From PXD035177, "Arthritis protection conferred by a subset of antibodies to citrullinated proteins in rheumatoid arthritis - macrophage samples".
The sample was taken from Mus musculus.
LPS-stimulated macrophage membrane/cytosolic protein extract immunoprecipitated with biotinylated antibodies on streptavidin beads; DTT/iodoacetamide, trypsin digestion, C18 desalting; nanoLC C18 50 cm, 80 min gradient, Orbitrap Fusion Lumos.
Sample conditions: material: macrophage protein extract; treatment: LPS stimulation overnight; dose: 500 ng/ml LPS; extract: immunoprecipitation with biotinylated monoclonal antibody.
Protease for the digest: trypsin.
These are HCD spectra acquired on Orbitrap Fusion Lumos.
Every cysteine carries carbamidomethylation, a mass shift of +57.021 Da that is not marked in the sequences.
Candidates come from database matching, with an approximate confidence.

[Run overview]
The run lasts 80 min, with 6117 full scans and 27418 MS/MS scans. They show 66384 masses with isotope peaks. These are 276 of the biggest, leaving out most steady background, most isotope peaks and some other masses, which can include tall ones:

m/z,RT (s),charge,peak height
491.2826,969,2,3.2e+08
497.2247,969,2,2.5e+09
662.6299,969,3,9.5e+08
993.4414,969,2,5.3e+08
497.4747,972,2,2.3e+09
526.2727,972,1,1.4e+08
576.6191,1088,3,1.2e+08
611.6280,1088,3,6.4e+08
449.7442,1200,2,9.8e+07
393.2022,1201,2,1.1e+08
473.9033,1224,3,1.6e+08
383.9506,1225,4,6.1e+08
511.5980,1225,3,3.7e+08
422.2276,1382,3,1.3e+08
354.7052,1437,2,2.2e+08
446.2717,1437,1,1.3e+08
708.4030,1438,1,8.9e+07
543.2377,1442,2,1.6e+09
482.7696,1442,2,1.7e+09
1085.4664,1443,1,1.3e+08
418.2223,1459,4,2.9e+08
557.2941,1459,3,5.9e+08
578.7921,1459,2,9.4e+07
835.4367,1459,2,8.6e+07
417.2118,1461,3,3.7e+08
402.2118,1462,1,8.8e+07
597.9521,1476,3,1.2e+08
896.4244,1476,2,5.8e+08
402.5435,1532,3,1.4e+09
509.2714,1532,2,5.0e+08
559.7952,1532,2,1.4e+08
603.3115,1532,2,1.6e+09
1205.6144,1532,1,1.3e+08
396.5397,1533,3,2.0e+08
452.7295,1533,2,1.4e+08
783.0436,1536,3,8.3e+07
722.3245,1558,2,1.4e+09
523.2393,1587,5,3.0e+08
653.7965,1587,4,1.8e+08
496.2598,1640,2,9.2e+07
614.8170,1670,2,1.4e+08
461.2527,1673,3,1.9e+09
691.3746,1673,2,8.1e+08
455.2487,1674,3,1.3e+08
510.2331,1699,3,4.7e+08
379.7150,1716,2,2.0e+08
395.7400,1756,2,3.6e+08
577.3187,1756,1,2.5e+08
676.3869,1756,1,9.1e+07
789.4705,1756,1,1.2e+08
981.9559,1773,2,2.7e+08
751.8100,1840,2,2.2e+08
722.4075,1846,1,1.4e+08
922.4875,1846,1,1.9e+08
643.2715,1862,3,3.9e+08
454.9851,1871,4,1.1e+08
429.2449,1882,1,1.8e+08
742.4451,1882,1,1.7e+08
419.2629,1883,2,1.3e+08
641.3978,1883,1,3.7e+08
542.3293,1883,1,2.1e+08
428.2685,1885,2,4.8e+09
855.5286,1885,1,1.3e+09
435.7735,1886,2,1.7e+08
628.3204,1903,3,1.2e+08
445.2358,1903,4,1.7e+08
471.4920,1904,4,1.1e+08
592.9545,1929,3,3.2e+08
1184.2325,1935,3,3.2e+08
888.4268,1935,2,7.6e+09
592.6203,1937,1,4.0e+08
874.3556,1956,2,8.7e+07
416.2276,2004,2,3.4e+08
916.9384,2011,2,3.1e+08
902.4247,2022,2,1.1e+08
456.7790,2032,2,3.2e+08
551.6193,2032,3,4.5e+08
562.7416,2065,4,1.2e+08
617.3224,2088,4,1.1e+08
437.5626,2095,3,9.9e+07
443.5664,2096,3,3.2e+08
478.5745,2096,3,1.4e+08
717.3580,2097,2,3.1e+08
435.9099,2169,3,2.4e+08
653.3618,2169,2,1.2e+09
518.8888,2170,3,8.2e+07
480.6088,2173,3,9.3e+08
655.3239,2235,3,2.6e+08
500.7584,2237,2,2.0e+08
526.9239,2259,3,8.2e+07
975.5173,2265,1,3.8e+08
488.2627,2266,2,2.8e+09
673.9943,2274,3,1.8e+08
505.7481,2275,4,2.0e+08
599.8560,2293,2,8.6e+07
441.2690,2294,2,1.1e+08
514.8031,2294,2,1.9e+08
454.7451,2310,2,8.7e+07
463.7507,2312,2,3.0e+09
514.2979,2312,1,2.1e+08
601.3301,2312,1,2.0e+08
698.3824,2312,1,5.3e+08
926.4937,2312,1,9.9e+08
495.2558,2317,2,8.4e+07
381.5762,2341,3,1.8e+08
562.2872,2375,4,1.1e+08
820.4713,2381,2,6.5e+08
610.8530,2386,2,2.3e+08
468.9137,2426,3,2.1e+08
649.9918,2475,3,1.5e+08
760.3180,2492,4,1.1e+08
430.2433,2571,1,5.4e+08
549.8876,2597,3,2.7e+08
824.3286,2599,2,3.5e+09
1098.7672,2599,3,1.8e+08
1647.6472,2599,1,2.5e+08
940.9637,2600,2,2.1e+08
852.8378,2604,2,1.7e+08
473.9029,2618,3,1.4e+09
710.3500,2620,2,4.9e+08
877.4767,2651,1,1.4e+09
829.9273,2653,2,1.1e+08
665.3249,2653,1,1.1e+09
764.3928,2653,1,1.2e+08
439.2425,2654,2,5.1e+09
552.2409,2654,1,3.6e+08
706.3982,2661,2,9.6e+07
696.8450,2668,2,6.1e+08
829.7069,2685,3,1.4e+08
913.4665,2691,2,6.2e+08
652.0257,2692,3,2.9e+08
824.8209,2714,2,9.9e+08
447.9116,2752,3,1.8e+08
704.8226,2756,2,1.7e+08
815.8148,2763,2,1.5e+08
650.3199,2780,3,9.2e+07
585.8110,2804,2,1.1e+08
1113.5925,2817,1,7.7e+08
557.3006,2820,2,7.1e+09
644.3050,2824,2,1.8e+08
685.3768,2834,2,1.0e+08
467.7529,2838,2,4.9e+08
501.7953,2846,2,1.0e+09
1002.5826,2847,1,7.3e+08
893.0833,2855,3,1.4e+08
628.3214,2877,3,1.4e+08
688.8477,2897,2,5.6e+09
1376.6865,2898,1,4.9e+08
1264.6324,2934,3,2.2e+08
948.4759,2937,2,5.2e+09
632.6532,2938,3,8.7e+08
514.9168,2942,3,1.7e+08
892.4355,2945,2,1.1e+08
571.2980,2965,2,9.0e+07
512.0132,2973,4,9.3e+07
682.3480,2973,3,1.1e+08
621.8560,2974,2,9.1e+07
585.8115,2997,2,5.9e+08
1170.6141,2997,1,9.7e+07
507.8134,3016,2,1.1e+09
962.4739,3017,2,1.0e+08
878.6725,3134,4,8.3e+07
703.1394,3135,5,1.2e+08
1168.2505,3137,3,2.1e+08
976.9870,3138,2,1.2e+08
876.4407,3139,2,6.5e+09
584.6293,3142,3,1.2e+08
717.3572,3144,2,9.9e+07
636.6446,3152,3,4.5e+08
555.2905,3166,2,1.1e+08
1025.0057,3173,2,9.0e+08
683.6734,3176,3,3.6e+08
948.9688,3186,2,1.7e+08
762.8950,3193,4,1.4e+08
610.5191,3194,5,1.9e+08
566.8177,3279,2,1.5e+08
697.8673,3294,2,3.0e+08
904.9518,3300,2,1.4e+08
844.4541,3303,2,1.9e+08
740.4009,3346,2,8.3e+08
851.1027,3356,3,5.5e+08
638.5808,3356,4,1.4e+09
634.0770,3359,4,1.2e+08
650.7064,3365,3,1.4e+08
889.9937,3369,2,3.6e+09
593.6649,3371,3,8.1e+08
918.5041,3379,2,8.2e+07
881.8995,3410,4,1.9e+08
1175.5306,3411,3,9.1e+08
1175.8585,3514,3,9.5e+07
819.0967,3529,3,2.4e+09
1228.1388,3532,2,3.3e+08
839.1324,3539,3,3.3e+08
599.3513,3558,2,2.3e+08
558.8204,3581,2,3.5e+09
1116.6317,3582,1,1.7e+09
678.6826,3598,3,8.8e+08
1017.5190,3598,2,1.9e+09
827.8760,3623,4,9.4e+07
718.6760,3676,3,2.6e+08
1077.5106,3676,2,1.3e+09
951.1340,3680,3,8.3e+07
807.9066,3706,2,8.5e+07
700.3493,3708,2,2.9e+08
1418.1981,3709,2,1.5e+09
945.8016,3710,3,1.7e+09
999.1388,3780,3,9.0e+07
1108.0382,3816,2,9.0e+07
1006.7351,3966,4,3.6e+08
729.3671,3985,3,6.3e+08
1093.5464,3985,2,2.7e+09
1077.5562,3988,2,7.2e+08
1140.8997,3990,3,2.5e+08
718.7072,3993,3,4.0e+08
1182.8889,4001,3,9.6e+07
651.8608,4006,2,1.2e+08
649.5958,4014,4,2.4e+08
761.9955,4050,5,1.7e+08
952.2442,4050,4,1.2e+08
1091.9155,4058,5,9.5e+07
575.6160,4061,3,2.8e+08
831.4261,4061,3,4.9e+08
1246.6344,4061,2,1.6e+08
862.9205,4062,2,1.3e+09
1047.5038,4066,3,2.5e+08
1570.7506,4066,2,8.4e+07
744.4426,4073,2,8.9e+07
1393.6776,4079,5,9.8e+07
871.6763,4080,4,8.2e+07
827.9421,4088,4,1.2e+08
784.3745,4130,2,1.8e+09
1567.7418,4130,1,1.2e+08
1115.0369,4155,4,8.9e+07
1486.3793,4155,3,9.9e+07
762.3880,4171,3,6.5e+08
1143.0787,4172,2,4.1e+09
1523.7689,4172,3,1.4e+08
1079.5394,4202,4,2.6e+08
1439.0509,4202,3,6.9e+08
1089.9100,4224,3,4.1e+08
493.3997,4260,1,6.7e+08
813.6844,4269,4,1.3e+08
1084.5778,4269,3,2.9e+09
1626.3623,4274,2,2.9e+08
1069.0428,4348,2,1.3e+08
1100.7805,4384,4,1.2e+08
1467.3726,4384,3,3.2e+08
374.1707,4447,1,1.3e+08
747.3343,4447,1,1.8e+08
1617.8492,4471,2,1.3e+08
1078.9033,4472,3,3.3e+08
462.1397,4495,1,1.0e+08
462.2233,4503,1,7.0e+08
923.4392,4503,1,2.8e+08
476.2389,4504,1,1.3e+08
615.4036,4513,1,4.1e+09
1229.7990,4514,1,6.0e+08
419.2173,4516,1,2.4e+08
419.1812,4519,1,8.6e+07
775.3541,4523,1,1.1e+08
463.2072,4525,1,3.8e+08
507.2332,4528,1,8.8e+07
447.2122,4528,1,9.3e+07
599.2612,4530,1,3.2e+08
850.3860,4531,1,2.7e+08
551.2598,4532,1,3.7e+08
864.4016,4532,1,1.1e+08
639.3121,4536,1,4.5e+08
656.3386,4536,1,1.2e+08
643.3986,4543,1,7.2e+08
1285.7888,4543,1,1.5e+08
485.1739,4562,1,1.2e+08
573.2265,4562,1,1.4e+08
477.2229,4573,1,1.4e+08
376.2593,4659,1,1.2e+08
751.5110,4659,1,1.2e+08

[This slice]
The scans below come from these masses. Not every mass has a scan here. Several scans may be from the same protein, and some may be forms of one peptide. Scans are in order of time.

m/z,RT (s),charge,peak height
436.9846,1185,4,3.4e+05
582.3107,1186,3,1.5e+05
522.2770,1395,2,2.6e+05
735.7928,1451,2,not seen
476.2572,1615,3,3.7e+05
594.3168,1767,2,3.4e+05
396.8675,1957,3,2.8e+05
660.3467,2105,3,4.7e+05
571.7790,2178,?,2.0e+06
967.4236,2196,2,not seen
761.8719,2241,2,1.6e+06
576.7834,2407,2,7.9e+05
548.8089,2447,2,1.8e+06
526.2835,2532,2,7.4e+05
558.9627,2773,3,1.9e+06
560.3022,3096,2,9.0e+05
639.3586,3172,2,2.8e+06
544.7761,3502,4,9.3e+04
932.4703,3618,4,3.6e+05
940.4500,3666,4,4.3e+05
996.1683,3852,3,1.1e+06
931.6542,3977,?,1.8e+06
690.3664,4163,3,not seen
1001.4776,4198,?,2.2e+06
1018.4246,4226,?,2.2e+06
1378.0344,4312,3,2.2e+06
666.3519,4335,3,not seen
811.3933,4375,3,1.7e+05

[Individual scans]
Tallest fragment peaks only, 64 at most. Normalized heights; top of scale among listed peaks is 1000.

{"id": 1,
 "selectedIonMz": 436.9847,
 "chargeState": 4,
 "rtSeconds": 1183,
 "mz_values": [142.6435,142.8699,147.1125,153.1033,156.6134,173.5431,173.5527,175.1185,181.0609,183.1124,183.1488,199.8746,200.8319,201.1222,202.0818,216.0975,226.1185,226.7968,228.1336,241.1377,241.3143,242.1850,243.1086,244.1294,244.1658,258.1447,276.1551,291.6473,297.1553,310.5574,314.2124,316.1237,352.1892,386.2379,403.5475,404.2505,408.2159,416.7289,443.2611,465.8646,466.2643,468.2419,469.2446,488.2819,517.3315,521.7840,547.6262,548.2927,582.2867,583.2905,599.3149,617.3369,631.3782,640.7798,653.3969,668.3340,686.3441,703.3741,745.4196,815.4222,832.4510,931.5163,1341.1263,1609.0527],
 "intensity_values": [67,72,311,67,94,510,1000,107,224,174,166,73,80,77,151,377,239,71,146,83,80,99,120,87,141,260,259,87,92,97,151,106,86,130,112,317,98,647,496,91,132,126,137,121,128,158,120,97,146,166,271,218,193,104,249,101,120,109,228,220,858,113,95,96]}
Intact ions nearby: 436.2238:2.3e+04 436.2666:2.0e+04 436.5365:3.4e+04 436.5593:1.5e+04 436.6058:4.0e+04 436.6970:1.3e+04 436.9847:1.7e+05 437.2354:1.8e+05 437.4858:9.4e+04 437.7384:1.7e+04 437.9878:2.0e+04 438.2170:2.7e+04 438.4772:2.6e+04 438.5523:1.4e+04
Peak assignments: 147.11 y1, 276.16 y2, 404.25 y3, 517.33 y4, 631.38 y5, 745.42 y6, 832.45 y7, 416.73 y7^2, 931.52 y8, 466.26 y8^2, 216.10 b2, 686.34 b6, 258.14 y2-H2O, 386.24 y3-H2O, 815.42 y7-NH3, 408.22 y7-NH3^2, 521.78 y9-NH3^2, 668.33 b6-H2O, 316.12 internal-SNN
Best candidate: SQDKLNQVSNNIKEK [0.99]

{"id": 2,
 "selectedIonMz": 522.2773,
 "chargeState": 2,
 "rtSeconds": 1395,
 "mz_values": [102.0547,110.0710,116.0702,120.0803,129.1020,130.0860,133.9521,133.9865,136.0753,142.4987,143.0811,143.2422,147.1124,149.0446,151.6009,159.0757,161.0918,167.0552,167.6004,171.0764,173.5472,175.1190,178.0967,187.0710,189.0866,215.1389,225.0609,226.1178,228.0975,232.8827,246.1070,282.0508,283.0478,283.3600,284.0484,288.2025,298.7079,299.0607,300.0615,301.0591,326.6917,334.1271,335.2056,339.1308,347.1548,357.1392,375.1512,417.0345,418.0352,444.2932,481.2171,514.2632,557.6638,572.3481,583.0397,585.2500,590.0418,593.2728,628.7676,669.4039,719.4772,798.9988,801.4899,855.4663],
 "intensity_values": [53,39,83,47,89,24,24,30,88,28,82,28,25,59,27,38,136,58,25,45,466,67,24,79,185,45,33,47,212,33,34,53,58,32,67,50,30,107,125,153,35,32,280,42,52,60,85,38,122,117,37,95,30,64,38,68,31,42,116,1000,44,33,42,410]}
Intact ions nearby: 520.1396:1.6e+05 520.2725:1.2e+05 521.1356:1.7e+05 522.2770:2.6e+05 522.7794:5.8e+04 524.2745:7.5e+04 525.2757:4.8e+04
Peak assignments: 175.12 y1, 288.20 y2, 444.29 y4, 572.35 y5, 669.40 y6, 335.21 y6^2, 855.47 y8, 189.09 b2, 246.11 b3, 375.15 b4, 326.69 y6-NH3^2, 171.08 b2-H2O, 228.10 b3-H2O, 357.14 b4-H2O, 161.09 a2, 347.15 a4, 159.08 internal-TG, 187.07 internal-GE, 226.12 internal-PQ, 102.05 immonium E
Best candidate: STGEPQGVIR [0.99]

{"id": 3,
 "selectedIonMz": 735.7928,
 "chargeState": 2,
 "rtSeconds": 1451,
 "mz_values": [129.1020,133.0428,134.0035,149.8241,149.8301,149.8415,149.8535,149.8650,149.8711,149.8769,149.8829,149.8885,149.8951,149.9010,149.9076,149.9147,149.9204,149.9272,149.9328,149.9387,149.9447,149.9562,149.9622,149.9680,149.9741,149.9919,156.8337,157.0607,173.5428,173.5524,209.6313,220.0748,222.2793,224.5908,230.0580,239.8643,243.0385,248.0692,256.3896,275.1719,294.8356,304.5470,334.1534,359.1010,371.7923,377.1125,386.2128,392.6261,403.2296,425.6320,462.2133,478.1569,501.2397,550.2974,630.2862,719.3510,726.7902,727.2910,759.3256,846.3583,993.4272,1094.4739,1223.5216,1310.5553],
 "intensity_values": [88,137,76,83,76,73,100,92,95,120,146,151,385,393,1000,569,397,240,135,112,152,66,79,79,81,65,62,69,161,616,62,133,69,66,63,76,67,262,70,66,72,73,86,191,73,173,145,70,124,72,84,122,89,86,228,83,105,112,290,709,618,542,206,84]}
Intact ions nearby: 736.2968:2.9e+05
Peak assignments: 386.21 y3, 501.24 y4, 630.29 y5, 759.33 y6, 846.36 y7, 993.43 y8, 1094.47 y9, 1223.52 y10, 1310.56 y11, 248.07 b2, 377.11 b3, 478.16 b4, 230.06 b2-H2O, 359.10 b3-H2O, 133.04 a1, 220.07 a2, 726.79 parent-H2O^2, 727.29 parent-NH3^2
Best candidate: CSETFSEEDNPR [0.99]

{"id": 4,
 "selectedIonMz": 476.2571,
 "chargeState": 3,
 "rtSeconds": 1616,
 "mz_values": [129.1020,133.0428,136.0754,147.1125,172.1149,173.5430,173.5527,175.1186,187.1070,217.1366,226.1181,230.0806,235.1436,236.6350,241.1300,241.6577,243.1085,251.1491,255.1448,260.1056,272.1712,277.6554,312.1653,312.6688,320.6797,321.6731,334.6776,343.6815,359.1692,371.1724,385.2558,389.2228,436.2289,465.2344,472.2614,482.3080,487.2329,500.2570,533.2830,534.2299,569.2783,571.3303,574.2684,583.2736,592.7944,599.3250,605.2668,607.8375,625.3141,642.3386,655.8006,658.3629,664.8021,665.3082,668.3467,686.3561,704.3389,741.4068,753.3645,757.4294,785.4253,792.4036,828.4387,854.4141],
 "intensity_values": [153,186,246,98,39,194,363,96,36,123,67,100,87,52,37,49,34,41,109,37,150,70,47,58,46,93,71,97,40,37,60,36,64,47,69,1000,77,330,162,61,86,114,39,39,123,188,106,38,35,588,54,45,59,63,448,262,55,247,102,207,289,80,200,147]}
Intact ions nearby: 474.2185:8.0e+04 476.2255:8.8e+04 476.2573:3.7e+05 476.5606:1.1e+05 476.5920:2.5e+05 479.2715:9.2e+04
Peak assignments: 175.12 y1, 272.17 y2, 385.26 y3, 482.31 y4, 241.66 y4^2, 642.34 y5, 321.67 y5^2, 741.41 y6, 828.44 y7, 500.26 b5, 599.33 b6, 686.36 b7, 343.68 b7^2, 785.43 b8, 255.14 y2-NH3, 625.31 y5-NH3, 241.13 b2-NH3, 668.35 b7-H2O, 334.68 b7-H2O^2, 472.26 a5, 571.33 a6, 658.36 a7, 757.43 a8, 187.11 internal-VS, 243.11 internal-GGQ, 260.11 internal-VC, 371.17 internal-CPL, 133.04 immonium C(cam)
Best candidate: TRGGQVSVCPLPR [0.99]
Further peaks fit a co-eluting peptide: VYSSHTGYPGGFR (3+), giving 436.23 y4, 533.28 y5, 753.36 y7, 854.41 y8

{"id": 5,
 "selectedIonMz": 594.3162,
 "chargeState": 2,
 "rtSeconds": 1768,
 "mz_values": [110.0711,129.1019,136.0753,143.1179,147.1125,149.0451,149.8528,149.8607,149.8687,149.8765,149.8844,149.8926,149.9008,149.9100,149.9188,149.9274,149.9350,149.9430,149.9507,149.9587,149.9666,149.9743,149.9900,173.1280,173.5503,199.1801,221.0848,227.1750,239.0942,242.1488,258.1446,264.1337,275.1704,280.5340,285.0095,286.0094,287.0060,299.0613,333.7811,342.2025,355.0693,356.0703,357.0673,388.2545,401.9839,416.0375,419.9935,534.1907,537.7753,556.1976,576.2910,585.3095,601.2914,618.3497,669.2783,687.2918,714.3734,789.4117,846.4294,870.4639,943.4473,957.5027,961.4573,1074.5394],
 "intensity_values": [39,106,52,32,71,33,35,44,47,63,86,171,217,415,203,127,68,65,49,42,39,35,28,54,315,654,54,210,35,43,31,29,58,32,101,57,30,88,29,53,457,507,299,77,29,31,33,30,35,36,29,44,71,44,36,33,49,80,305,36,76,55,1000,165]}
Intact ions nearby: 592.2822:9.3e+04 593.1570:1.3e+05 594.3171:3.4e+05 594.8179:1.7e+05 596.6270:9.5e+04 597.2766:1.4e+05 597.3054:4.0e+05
Peak assignments: 147.11 y1, 275.17 y2, 388.25 y3, 618.35 y5, 789.41 y7, 846.43 y8, 961.46 y9, 1074.54 y10, 537.78 y10^2, 227.18 b2, 342.20 b3, 129.10 y1-H2O, 258.14 y2-NH3, 714.37 y6-H2O, 943.45 y9-H2O, 199.18 a2, 585.31 parent-H2O^2
Best candidate: LLDGGNTEIQK [0.99]

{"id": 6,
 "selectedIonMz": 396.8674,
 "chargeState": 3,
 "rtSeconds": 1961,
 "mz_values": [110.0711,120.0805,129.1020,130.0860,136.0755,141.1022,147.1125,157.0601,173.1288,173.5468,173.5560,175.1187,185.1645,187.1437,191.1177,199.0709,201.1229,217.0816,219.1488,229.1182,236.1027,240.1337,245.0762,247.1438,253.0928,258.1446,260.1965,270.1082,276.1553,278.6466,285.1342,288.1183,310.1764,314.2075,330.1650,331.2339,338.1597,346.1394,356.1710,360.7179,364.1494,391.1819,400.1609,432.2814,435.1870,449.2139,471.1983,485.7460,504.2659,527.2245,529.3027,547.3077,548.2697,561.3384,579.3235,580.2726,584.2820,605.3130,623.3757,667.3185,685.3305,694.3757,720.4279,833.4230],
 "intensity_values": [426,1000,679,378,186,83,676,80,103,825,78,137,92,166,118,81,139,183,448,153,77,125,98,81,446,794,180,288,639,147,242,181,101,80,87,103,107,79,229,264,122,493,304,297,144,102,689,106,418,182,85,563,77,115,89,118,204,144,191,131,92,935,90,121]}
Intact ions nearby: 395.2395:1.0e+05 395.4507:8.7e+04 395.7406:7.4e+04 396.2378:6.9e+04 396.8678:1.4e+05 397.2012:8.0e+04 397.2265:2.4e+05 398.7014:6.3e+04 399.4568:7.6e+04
Peak assignments: 147.11 y1, 276.16 y2, 391.18 y3, 504.27 y4, 605.31 y5, 833.42 y7, 485.75 y8^2, 356.17 b3, 471.20 b4, 236.10 b4^2, 584.28 b5, 685.33 b6, 129.10 y1-H2O, 130.09 y1-NH3, 258.14 y2-H2O, 338.16 b3-H2O, 667.32 b6-H2O, 191.12 a2, 201.12 internal-DL-CO, 217.08 internal-DE-CO, 229.12 internal-DL, 245.08 internal-DE, 253.09 internal-HD, 285.13 internal-FH, 330.17 internal-DLT, 400.16 internal-FHD, 110.07 immonium H, 120.08 immonium F
Best candidate: AFHDLTLDEK [0.99]

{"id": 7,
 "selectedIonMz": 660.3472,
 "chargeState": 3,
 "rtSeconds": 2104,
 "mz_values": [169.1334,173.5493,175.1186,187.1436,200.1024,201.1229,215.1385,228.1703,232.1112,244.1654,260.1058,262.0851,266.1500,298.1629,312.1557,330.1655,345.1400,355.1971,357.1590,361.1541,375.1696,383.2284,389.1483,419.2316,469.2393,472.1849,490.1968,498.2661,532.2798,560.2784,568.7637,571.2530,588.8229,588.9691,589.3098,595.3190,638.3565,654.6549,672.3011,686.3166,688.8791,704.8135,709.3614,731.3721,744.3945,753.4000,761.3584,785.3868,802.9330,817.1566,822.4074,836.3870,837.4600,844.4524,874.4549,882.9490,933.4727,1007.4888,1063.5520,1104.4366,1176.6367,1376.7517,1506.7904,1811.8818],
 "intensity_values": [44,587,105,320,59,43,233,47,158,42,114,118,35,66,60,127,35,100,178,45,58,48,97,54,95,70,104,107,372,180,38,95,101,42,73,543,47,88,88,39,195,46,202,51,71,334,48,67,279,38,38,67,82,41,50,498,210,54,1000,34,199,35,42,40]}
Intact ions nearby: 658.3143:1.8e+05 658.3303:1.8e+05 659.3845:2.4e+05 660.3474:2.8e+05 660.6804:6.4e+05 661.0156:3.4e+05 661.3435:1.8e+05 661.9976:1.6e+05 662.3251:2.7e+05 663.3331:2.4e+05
Peak assignments: 175.12 y1, 498.27 y4, 595.32 y5, 298.16 y5^2, 709.36 y6, 837.46 y7, 419.23 y7^2, 1063.55 y9, 532.28 y9^2, 1176.64 y10, 588.82 y10^2, 638.36 y11^2, 1376.75 y12, 688.88 y12^2, 753.40 y13^2, 802.93 y14^2, 882.95 y15^2, 588.97 y15^3, 933.47 y16^2, 215.14 b2, 375.17 b3, 744.39 y13-H2O^2, 357.16 b3-H2O, 686.32 b6-H2O, 785.39 b7-H2O, 187.14 a2, 201.12 internal-TV, 232.11 internal-CV-CO, 260.11 internal-CV, 262.09 internal-TC, 312.16 internal-VET-H2O, 330.17 internal-VET, 355.20 internal-PEK, 361.15 internal-TCV, 389.15 internal-CVE, 469.24 internal-PEKN, 490.20 internal-TCVE
Best candidate: ITCVETVIPEKNPPPER [0.99]

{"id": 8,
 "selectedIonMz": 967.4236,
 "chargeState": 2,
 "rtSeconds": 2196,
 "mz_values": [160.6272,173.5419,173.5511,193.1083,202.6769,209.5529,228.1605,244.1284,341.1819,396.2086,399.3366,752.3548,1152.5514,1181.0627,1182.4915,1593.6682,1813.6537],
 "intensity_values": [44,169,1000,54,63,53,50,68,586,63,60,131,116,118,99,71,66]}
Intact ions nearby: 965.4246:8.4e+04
Peak assignments: 244.13 y2, 341.18 y3, 752.35 y7, 1182.49 b10, 1593.67 b14
Best candidate: QYKDMMNEAAPQDAPPQ [0.60] or something else [0.40]

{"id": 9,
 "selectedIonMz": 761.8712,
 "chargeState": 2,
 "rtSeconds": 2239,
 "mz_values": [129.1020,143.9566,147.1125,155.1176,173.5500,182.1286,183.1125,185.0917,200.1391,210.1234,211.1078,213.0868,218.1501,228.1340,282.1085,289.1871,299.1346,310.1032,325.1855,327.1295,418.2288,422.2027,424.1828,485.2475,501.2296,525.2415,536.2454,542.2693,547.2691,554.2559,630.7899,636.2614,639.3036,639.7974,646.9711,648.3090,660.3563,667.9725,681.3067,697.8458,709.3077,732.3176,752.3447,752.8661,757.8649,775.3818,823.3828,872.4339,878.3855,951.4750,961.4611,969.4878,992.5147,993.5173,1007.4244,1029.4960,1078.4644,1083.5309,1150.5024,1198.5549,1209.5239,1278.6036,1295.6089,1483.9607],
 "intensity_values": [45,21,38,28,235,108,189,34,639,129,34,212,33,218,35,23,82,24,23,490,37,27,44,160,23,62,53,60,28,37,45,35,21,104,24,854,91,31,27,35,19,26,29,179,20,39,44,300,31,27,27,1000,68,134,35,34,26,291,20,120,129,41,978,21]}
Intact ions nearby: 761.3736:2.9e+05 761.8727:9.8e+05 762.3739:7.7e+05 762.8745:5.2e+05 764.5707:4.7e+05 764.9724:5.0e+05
Peak assignments: 147.11 y1, 218.15 y2, 289.19 y3, 418.23 y4, 547.27 y5, 660.36 y6, 775.38 y7, 872.43 y8, 969.49 y9, 485.25 y9^2, 1083.53 y10, 542.27 y10^2, 1198.55 y11, 1295.61 y12, 648.31 y12^2, 697.85 y13^2, 228.13 b2, 325.19 b3, 554.26 b5, 129.10 y1-H2O, 951.48 y9-H2O, 639.30 y12-H2O^2, 639.80 y12-NH3^2, 210.12 b2-H2O, 211.11 b2-NH3, 422.20 b4-H2O, 536.25 b5-H2O, 200.14 a2, 752.87 parent-H2O^2, 185.09 internal-PD-CO, 213.09 internal-PD, 327.13 internal-PDN, 424.18 internal-PDNP, 636.26 internal-PDNPPD, 681.31 internal-PPDLEE
Best candidate: QVPDNPPDLEEAAK [0.99]

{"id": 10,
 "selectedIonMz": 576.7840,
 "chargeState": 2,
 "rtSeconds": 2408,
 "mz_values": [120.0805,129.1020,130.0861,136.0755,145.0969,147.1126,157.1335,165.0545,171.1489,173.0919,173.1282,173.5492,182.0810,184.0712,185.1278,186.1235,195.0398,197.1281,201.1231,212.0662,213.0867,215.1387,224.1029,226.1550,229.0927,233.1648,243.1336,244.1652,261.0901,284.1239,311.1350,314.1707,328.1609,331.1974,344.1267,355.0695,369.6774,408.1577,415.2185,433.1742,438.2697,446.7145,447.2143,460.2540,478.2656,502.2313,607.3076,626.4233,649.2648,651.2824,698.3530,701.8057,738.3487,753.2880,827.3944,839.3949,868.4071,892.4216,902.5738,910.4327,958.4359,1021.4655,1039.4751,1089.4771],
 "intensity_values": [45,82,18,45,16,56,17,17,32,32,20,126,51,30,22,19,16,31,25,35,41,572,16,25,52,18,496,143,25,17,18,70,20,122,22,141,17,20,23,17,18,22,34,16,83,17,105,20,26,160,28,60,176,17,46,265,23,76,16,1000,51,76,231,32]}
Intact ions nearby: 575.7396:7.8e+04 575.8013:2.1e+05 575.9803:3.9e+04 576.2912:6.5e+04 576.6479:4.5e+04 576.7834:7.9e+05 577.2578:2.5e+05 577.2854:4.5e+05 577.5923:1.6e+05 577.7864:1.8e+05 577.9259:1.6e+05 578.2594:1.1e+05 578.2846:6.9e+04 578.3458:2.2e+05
Peak assignments: 147.11 y1, 244.17 y2, 331.20 y3, 478.27 y4, 607.31 y5, 738.35 y6, 369.68 y6^2, 839.39 y7, 910.43 y8, 1039.48 y9, 243.13 b2, 314.17 b3, 415.22 b4, 129.10 y1-H2O, 130.09 y1-NH3, 226.16 y2-H2O, 460.25 y4-H2O, 892.42 y8-H2O, 446.71 y8-H2O^2, 1021.47 y9-H2O, 215.14 a2, 145.10 internal-AT-CO, 173.09 internal-AT, 261.09 internal-ME, 408.16 internal-MEF, 433.17 internal-EATM, 120.08 immonium F
Best candidate: LEATMEFSPK [0.99]

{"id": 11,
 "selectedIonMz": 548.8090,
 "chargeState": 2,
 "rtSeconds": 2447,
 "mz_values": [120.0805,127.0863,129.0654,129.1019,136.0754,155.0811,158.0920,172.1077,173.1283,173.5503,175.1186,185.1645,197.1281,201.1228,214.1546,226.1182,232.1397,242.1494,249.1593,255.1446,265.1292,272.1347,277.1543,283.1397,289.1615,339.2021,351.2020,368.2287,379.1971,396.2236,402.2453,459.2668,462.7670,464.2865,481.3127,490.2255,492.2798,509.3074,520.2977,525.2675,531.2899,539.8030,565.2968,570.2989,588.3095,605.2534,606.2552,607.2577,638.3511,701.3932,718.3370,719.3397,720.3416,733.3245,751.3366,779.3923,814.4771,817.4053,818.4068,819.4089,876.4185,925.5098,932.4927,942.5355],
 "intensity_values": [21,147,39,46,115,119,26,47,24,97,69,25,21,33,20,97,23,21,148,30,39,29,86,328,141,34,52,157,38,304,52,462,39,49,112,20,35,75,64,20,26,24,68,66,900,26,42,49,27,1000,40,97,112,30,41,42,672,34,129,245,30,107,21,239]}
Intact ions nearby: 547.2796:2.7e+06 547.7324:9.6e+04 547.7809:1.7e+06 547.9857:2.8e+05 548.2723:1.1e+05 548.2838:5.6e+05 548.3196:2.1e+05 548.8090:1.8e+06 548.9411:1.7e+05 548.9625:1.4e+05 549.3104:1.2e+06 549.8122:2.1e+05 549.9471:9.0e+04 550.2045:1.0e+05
Peak assignments: 175.12 y1, 232.14 y2, 289.16 y3, 402.25 y4, 459.27 y5, 588.31 y6, 701.39 y7, 351.20 y7^2, 814.48 y8, 942.54 y9, 520.30 y10^2, 155.08 b2, 283.14 b3, 396.22 b4, 509.31 b5, 638.35 b6, 158.09 y1-NH3, 272.13 y3-NH3, 570.30 y6-H2O, 925.51 y9-NH3, 462.77 y9-H2O^2, 265.13 b3-H2O, 379.20 b4-NH3, 492.28 b5-NH3, 127.09 a2, 255.14 a3, 368.23 a4, 481.31 a5, 539.80 parent-H2O^2, 214.15 internal-QL-CO, 226.12 internal-PQ, 242.15 internal-QL, 339.20 internal-PQL
Best candidate: GPQLIEGIGGR [0.99]

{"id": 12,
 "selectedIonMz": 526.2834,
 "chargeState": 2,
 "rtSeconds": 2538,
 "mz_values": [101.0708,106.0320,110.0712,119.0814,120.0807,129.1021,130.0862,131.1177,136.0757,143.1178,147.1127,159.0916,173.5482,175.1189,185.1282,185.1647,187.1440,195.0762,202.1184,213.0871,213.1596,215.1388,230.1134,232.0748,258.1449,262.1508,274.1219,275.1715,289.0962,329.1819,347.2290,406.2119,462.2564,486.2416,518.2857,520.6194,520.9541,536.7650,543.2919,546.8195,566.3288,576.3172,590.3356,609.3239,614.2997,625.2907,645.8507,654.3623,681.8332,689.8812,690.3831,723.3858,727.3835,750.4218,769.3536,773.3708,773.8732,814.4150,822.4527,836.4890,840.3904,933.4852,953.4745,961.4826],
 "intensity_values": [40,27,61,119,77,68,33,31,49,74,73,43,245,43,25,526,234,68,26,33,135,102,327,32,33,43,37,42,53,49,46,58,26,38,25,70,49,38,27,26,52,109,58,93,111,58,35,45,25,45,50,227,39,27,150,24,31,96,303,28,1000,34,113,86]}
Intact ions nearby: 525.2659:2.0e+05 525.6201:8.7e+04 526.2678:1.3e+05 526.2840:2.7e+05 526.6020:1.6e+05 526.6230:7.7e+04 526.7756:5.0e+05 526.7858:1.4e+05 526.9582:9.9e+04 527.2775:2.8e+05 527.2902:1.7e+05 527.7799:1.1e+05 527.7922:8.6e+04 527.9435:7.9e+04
Peak assignments: 147.11 y1, 275.17 y2, 406.21 y3, 576.32 y5, 723.39 y6, 822.45 y7, 230.11 b2, 329.18 b3, 129.10 y1-H2O, 130.09 y1-NH3, 258.14 y2-NH3, 933.49 y8-NH3, 213.09 b2-NH3, 202.12 a2, 101.07 immonium Q, 120.08 immonium F
Best candidate: TQVFGLMQK [0.99]
Further peaks fit a co-eluting peptide: VIACFDSLK (2+), giving 213.16 b2, 347.23 y3, 462.26 y4, 609.32 y5, 769.35 y6, 840.39 y7, 953.47 y8

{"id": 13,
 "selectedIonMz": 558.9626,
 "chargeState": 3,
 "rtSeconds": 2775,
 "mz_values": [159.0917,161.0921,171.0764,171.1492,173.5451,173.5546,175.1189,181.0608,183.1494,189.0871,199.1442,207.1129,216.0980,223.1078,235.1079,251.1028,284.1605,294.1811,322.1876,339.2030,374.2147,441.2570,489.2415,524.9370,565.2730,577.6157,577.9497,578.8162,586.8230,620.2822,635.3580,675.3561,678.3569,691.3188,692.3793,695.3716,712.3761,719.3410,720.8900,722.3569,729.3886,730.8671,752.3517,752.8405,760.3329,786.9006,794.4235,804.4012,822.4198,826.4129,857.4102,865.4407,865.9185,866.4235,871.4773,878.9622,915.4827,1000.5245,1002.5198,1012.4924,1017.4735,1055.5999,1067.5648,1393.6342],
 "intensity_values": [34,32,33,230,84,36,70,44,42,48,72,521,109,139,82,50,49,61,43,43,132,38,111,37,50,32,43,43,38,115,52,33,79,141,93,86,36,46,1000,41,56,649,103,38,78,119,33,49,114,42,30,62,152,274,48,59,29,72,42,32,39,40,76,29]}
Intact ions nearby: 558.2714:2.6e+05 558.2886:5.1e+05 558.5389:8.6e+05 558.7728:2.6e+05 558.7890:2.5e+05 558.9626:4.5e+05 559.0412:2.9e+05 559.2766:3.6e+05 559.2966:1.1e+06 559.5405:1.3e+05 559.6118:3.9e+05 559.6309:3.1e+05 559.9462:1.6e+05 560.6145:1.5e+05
Peak assignments: 175.12 y1, 374.21 y3, 489.24 y4, 620.28 y5, 691.32 y6, 804.40 y7, 1000.52 y9, 578.82 y10^2, 635.36 y11^2, 692.38 y12^2, 720.89 y13^2, 794.42 y14^2, 235.11 b2, 675.36 b6, 871.48 b8, 1055.60 b10, 712.38 y13-NH3^2, 207.11 a2, 441.26 internal-GNLR
Best candidate: SFGNLRPVLAMDAQR [0.99]

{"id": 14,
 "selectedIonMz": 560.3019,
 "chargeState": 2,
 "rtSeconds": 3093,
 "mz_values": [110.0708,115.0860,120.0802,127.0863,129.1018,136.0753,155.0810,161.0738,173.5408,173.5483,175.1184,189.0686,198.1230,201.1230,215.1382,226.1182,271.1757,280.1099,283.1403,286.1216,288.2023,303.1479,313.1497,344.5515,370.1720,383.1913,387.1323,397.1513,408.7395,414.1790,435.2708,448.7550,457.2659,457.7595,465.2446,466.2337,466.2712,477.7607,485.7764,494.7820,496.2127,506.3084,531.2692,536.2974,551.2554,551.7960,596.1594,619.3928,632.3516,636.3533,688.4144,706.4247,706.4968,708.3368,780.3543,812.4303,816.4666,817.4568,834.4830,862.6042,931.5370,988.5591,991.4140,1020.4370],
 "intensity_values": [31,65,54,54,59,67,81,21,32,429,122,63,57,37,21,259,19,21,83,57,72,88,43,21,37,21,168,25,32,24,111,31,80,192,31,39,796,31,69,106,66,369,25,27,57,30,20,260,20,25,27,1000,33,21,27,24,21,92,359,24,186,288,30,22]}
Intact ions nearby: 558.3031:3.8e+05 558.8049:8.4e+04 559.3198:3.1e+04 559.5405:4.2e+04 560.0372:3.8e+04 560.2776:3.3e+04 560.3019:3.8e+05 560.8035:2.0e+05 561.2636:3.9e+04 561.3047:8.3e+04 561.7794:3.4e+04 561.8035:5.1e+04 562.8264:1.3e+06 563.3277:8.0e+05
Peak assignments: 175.12 y1, 288.20 y2, 435.27 y3, 506.31 y4, 619.39 y5, 706.42 y6, 834.48 y7, 931.54 y8, 466.27 y8^2, 988.56 y9, 494.78 y9^2, 189.07 b2, 286.12 b3, 414.18 b4, 271.18 y2-NH3, 688.41 y6-H2O, 816.47 y7-H2O, 817.46 y7-NH3, 408.74 y7-H2O^2, 457.27 y8-H2O^2, 457.76 y8-NH3^2, 485.78 y9-H2O^2, 397.15 b4-NH3, 161.07 a2, 127.09 internal-GP-CO, 155.08 internal-GP, 198.12 internal-PQ-CO, 201.12 internal-SL, 226.12 internal-PQ, 283.14 internal-GPQ, 313.15 internal-PQS, 370.17 internal-GPQS, 120.08 immonium F
Best candidate: MGPQSLAFLR [0.99]

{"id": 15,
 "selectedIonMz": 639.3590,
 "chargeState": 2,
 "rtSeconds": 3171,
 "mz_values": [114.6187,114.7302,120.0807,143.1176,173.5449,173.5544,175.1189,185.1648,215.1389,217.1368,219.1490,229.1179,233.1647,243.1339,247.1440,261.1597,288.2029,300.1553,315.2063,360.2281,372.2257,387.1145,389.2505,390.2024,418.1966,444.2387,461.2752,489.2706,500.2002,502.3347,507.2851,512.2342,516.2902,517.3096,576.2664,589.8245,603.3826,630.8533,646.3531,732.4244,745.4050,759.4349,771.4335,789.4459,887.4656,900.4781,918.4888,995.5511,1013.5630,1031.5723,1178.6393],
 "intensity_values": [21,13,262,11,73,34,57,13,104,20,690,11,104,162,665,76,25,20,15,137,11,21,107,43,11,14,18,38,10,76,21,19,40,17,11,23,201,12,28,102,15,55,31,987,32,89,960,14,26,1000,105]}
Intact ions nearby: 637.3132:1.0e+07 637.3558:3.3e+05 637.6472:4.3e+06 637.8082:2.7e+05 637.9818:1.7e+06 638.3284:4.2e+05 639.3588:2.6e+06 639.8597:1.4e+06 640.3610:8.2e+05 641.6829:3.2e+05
Peak assignments: 175.12 y1, 288.20 y2, 389.25 y3, 502.33 y4, 603.38 y5, 732.42 y6, 789.45 y7, 918.49 y8, 1031.57 y9, 516.29 y9^2, 1178.64 y10, 589.82 y10^2, 247.14 b2, 360.23 b3, 489.27 b4, 372.23 y3-NH3, 771.43 y7-H2O, 900.48 y8-H2O, 1013.56 y9-H2O, 507.29 y9-H2O^2, 219.15 a2, 461.28 a4, 215.14 internal-TI, 233.16 internal-FL-CO, 243.13 internal-LE, 261.16 internal-FL, 300.16 internal-LEG, 390.20 internal-FLE, 120.08 immonium F
Best candidate: VFLEGETITLR [0.99]

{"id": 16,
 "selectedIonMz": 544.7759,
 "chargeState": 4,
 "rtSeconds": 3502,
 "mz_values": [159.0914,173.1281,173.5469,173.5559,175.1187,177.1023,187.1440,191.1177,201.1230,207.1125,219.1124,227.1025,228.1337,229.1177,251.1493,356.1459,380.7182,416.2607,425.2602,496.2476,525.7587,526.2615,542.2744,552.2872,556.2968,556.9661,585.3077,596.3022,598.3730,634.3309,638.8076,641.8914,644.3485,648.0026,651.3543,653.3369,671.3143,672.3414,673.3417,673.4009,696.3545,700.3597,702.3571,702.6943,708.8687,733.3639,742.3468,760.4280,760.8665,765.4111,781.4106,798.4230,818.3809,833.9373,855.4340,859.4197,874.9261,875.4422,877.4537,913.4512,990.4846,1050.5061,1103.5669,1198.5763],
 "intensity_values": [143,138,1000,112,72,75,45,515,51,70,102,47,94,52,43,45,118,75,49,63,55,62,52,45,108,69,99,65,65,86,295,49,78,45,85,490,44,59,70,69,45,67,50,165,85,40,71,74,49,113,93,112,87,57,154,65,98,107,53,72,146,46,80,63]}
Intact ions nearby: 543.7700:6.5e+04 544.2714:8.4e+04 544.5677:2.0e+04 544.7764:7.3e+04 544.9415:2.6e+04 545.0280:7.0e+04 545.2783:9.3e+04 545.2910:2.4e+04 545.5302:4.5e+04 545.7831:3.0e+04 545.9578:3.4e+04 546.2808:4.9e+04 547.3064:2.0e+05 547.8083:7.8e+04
Peak assignments: 175.12 y1, 425.26 y3, 651.35 y5, 798.42 y6, 913.45 y7, 1050.51 y8, 525.76 y8^2, 638.81 y10^2, 760.87 y12^2, 818.38 y13^2, 874.93 y14^2, 228.13 b2, 634.33 y5-NH3, 526.26 y8^2 13C
Best candidate: VQSLLDMLPEHDFPEHLR [0.99]

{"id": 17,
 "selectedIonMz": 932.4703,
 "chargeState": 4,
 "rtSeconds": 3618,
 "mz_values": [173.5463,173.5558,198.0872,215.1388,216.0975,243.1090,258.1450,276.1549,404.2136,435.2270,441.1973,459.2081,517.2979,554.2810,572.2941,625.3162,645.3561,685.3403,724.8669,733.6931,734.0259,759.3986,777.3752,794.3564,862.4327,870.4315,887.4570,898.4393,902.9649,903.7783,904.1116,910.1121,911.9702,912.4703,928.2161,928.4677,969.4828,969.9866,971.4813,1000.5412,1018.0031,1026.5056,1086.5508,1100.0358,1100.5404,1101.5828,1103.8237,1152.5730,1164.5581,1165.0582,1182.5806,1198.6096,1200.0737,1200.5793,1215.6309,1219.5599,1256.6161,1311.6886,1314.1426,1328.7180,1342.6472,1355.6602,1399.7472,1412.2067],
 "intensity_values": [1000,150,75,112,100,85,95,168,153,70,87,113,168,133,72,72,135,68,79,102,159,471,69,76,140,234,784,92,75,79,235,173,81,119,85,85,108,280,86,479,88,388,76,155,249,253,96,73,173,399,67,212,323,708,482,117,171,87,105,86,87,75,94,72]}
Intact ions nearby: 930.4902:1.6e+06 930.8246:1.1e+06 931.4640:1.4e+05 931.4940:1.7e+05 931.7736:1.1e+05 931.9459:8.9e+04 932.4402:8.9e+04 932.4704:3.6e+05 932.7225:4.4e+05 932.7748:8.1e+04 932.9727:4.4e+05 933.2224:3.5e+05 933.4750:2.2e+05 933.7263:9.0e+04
Peak assignments: 276.15 y2, 404.21 y3, 517.30 y4, 645.36 y5, 759.40 y6, 887.46 y7, 1000.54 y8, 1101.58 y9, 1215.63 y10, 1328.72 y11, 1399.75 y12, 459.21 b4, 572.29 b5, 724.87 b14^2, 862.43 b16^2, 911.97 b17^2, 969.48 b18^2, 1026.51 b19^2, 1100.04 b20^2, 733.69 b20^3, 1164.56 b21^2, 1200.07 b22^2, 1256.62 b23^2, 258.15 y2-H2O, 870.43 y7-NH3, 435.23 y7-H2O^2, 1198.61 y10-NH3, 1311.69 y11-NH3, 1314.14 y22-NH3^2, 1342.65 y23-NH3^2, 441.20 b4-H2O, 554.28 b5-H2O, 625.32 b6-H2O, 902.96 b17-H2O^2, 1355.66 b25-NH3^2, 215.14 a2, 928.22 parent-NH3^4, 198.09 internal-NT-H2O, 216.10 internal-NT, 243.11 internal-QN, 734.03 b20^3 13C, 912.47 b17^2 13C, 928.47 parent-NH3^4 13C, 1100.54 b20^2 13C, 1165.06 b21^2 13C, 1200.58 b22^2 13C
Best candidate: ELDTIASKPAGEHVFQVDNFEALNTIQNQLQEK [0.99]

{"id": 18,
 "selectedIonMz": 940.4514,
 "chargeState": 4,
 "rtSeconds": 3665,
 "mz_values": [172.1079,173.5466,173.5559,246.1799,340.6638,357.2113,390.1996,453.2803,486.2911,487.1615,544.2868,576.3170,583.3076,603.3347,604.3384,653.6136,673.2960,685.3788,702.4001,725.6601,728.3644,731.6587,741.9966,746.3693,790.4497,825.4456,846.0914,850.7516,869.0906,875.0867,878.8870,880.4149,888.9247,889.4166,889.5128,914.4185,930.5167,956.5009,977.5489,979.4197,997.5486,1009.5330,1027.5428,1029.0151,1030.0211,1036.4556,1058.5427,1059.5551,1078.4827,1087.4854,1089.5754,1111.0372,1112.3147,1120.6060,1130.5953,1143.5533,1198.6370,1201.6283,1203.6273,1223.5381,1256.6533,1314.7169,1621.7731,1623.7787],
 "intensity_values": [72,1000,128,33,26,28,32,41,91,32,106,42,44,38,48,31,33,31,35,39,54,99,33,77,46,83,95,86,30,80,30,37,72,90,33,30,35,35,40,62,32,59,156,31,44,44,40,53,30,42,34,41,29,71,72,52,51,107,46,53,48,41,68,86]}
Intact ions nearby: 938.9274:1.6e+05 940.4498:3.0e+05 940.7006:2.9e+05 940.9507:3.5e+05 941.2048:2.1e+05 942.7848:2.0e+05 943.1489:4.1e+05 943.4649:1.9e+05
Peak assignments: 246.18 y2, 603.33 y5, 702.40 y6, 930.52 y8, 1059.56 y9, 1130.60 y10, 1201.63 y11, 1314.72 y12, 979.42 b19^2, 357.21 y3-H2O, 685.38 y6-NH3
Best candidate: GPSHTSNPTHQEAPAENSDITCLLAAEDLVDIEVK [0.90]

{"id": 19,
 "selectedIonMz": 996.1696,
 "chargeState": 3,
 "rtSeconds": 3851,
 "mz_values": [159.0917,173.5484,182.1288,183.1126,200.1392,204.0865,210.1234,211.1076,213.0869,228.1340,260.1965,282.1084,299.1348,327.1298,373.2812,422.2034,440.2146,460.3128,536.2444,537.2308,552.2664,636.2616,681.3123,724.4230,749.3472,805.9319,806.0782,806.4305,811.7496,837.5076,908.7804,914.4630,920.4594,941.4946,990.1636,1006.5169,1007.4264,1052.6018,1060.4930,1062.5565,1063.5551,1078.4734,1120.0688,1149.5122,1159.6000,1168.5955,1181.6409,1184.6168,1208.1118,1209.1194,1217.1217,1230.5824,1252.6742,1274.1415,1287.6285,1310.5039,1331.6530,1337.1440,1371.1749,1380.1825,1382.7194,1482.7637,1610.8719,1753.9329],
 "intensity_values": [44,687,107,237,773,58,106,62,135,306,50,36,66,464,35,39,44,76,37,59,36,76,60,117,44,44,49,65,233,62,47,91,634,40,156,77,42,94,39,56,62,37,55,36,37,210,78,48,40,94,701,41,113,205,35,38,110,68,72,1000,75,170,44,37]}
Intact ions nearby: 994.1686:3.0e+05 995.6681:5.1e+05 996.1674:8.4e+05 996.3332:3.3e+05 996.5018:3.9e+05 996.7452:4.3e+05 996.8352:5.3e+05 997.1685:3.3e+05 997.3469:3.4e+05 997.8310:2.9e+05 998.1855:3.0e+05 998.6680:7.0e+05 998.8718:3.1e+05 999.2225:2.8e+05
Relative to scan 9, the neutral mass is about 1463.76 Da heavier. The peaks in common include scan 9's b2. Moved by the same mass, divided by the ion's charge: scan 9's y1 to 1610.87 (y14 here), y9^2 to 1217.12 (y22^2 here), y10^2 to 1274.14 (y23^2 here), y12^2 to 1380.18 (y25^2 here).
Peak assignments: 260.20 y2, 373.28 y3, 460.31 y4, 724.42 y6, 837.51 y7, 1052.60 y9, 1181.64 y10, 1252.67 y11, 1482.76 y13, 1610.87 y14, 805.93 y14^2, 941.49 y17^2, 1062.56 y19^2, 1120.07 y20^2, 1168.60 y21^2, 1217.12 y22^2, 1274.14 y23^2, 1331.65 y24^2, 1380.18 y25^2, 920.46 y25^3, 228.13 b2, 440.21 b4, 1159.60 y21-H2O^2, 1208.11 y22-H2O^2, 1371.17 y25-H2O^2, 210.12 b2-H2O, 211.11 b2-NH3, 422.20 b4-H2O, 536.24 b5-H2O, 537.23 b5-NH3, 200.14 a2, 990.16 parent-H2O^3, 213.09 internal-PD, 327.13 internal-PDN, 552.27 internal-PPDLE, 636.26 internal-PDNPPD, 681.31 internal-PPDLEE, 806.43 y14^2 13C
Best candidate: QVPDNPPDLEEAAKTEAENTITYSLLK [0.99]

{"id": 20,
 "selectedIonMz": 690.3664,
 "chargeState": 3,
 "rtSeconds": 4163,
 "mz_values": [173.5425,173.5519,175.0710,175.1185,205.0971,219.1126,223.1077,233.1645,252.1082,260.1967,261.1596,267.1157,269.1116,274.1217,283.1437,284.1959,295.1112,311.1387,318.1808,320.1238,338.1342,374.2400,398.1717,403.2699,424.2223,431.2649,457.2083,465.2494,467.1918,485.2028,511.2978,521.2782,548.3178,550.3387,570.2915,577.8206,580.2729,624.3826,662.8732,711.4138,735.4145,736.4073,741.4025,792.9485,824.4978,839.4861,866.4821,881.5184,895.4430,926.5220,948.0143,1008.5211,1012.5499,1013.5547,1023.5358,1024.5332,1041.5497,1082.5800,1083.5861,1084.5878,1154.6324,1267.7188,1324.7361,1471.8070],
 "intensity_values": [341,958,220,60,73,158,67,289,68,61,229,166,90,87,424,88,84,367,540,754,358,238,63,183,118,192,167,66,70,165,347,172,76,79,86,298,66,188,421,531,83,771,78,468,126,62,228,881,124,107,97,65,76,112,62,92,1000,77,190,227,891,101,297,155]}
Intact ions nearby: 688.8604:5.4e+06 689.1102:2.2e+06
Peak assignments: 260.20 y2, 374.24 y3, 511.30 y4, 624.38 y5, 711.41 y6, 824.50 y7, 881.52 y8, 1041.55 y9, 521.28 y9^2, 1154.63 y10, 577.82 y10^2, 1267.72 y11, 1324.74 y12, 662.87 y12^2, 1471.81 y13, 736.41 y13^2, 792.95 y14^2, 866.48 y15^2, 948.01 y16^2, 175.07 b2, 338.13 b3, 485.20 b4, 1023.54 y9-H2O, 320.12 b3-H2O, 467.19 b4-H2O, 580.27 b5-H2O, 457.21 a4, 205.10 internal-FG, 233.16 internal-FL-CO, 252.11 internal-HN, 261.16 internal-FL, 274.12 internal-LC, 283.14 internal-YF-CO, 284.20 internal-GIL, 311.14 internal-YF, 318.18 internal-LFG, 398.17 internal-SYF, 424.22 internal-YFL, 431.26 internal-LFGI, 465.25 internal-FLFG
Best candidate: SSYFLFGILCGLSLHNLK [0.99]

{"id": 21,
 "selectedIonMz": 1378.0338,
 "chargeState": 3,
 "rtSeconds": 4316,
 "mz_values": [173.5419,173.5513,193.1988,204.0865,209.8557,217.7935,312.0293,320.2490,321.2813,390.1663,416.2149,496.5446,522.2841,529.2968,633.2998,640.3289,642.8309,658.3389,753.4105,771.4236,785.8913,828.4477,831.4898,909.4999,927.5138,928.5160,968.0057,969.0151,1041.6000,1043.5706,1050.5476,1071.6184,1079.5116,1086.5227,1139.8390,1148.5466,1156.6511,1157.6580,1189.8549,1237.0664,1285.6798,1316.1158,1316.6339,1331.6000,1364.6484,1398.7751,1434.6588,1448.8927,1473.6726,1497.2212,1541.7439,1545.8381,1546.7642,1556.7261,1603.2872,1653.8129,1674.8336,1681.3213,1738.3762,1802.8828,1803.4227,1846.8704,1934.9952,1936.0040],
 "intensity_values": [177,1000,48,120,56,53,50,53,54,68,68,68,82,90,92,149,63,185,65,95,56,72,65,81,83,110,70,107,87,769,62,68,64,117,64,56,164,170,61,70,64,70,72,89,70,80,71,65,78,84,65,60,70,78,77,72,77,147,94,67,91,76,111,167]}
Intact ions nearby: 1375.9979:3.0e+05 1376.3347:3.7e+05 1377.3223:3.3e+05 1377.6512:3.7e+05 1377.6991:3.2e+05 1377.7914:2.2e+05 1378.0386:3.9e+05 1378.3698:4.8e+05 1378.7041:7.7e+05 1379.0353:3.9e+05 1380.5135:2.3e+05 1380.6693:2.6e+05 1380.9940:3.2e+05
Peak assignments: 831.49 y7, 1043.57 y9, 522.28 y9^2, 1156.65 y10, 1285.68 y11, 1398.78 y12, 1545.84 y13, 1935.00 y16, 968.01 y16^2, 1497.22 y25^2, 1546.76 y26^2, 1603.29 y27^2, 1681.32 y29^2, 416.21 b5, 529.30 b6, 658.34 b7, 771.42 b8, 828.45 b9, 927.51 b10, 928.52 y8-H2O, 640.33 b7-H2O, 753.41 b8-H2O, 909.50 b10-H2O, 390.17 internal-EYP, 1157.66 y10 13C, 1936.00 y16 13C
Best candidate: TGLSGLEIGVLVNN[+0.9840]VGMSYEYPEYFLEIPDLDNTIKK [0.40] or TGLSGLEIGVLVN[+0.9840]NVGMSYEYPEYFLEIPDLDNTIKK [0.40] or something else [0.20]

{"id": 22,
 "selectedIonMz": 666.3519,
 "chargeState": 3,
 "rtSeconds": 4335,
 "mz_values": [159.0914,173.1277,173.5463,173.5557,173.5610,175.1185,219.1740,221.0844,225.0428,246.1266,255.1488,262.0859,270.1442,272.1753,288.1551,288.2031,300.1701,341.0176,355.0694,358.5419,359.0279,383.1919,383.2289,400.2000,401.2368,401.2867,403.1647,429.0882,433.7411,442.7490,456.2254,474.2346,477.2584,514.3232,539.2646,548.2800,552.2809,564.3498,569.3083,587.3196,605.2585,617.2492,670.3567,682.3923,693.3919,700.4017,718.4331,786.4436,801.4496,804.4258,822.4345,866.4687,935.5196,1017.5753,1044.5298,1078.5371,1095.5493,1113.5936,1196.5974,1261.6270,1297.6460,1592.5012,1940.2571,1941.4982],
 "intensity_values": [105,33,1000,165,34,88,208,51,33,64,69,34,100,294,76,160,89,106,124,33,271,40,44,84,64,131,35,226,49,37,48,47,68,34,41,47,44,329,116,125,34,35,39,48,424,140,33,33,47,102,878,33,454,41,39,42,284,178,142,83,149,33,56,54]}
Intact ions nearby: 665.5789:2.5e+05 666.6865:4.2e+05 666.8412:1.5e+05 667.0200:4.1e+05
Peak assignments: 175.12 y1, 288.20 y2, 401.29 y3, 564.35 y4, 693.39 y5, 822.43 y6, 935.52 y7, 1095.55 y8, 548.28 y8^2, 1196.60 y9, 1297.65 y10, 300.17 b2, 474.23 b4, 587.32 b5, 700.40 b6, 801.45 b7, 804.43 y6-H2O, 456.23 b4-H2O, 569.31 b5-H2O, 682.39 b6-H2O, 272.18 a2, 262.09 internal-TC, 270.14 internal-ISS-H2O, 288.16 internal-ISS, 401.24 internal-ISSL, 403.16 internal-CLE, 159.09 immonium W
Best candidate: WISSLITTCLEEYLLR [0.99]

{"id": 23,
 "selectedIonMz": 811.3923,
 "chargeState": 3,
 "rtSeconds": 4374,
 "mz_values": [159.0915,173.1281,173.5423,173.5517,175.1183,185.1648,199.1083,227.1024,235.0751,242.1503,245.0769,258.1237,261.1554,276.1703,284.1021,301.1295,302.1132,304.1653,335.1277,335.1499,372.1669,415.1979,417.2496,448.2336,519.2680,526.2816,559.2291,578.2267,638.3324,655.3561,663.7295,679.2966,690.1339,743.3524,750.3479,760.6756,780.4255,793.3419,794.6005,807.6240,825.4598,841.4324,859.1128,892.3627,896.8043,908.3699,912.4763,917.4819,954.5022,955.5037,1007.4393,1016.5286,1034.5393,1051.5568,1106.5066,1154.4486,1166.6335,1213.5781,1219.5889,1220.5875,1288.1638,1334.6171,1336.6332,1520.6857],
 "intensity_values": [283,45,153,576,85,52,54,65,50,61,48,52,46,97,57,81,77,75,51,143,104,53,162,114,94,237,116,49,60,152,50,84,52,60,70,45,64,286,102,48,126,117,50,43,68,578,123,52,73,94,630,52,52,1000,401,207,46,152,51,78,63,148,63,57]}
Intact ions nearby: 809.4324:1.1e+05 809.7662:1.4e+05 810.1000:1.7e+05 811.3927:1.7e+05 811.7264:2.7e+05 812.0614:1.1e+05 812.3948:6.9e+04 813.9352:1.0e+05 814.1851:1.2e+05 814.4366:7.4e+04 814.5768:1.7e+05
Peak assignments: 175.12 y1, 335.15 y2, 448.23 y3, 519.27 y4, 679.30 y5, 793.34 y6, 908.37 y7, 1007.44 y8, 1106.51 y9, 1219.59 y10, 1334.62 y11, 1520.69 y12, 301.13 b2, 372.17 b3, 655.36 b6, 841.43 b7, 912.48 b8, 1213.58 b10, 284.10 b2-NH3, 638.33 b6-NH3, 242.15 internal-AVA, 258.12 internal-WA, 302.11 internal-WD, 415.20 internal-WDI, 559.23 internal-WAWD, 159.09 immonium W
Best candidate: WNAVALWAWDIVVDNCAICR [0.99]

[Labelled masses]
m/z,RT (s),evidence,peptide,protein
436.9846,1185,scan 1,SQDKLNQVSNNIKEK,Hsd17b12
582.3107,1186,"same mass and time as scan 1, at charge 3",SQDKLNQVSNNIKEK,Hsd17b12
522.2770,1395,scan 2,STGEPQGVIR,Btk
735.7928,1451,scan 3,CSETFSEEDNPR,Herc6
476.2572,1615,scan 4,TRGGQVSVCPLPR,Itgam
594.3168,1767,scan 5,LLDGGNTEIQK,Itpr3
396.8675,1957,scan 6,AFHDLTLDEK,Herc6
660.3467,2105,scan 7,ITCVETVIPEKNPPPER,Btk
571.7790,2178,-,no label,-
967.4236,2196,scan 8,QYKDMMNEAAPQDAPPQ (uncertain),"Itgam, if the peptide is right"
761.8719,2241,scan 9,QVPDNPPDLEEAAK,a variant or close relative of Fcgr2
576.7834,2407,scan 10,LEATMEFSPK,Itgam
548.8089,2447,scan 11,GPQLIEGIGGR,Herc6
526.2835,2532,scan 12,TQVFGLMQK,Itgam
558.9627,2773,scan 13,SFGNLRPVLAMDAQR,Itgam
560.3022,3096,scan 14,MGPQSLAFLR,Herc6
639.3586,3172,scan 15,VFLEGETITLR,Fcgr2 (or a close relative)
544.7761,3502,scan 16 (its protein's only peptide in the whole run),VQSLLDMLPEHDFPEHLR,St3gal5 (rests on one peptide)
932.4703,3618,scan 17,ELDTIASKPAGEHVFQVDNFEALNTIQNQLQEK,Itgam
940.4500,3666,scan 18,GPSHTSNPTHQEAPAENSDITCLLAAEDLVDIEVK,Herc6
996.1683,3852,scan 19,QVPDNPPDLEEAAKTEAENTITYSLLK,a variant or close relative of Fcgr2
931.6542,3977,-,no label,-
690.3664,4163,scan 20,SSYFLFGILCGLSLHNLK,Herc6
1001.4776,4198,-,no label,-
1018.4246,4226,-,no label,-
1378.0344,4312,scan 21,TGLSGLEIGVLVNN[+0.9840]VGMSYEYPEYFLEIPDLDNTIKK (only a guess),"Hsd17b12, if the peptide is right"
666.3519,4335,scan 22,WISSLITTCLEEYLLR,Herc6
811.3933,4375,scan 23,WNAVALWAWDIVVDNCAICR,Rbx1

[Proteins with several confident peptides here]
- Scans 2 and 7: 2 peptides of Tyrosine-protein kinase BTK (Btk, P35991). These scans cover residues 61-77 and 323-332 of its 659 residues.
- Scans 3, 6, 11, 14, 18, 20 and 22: 7 peptides of E3 ISG15--protein ligase Herc6 (Herc6, F2Z461). These scans cover residues 277-287, 314-348, 452-467, 511-520, 742-759, 919-928 and 955-966 of its 1003 residues.
- Scans 4, 10, 12, 13 and 17: 5 peptides of Integrin alpha-M (Itgam, P05555). These scans cover residues 299-331, 486-498, 620-629, 702-710 and 744-758 of its 1153 residues. Scan 8 may belong here too.
- Scans 9, 15 and 19: 3 peptides of Low affinity immunoglobulin gamma Fc region receptor II (Fcgr2, P08101) or of its close relatives.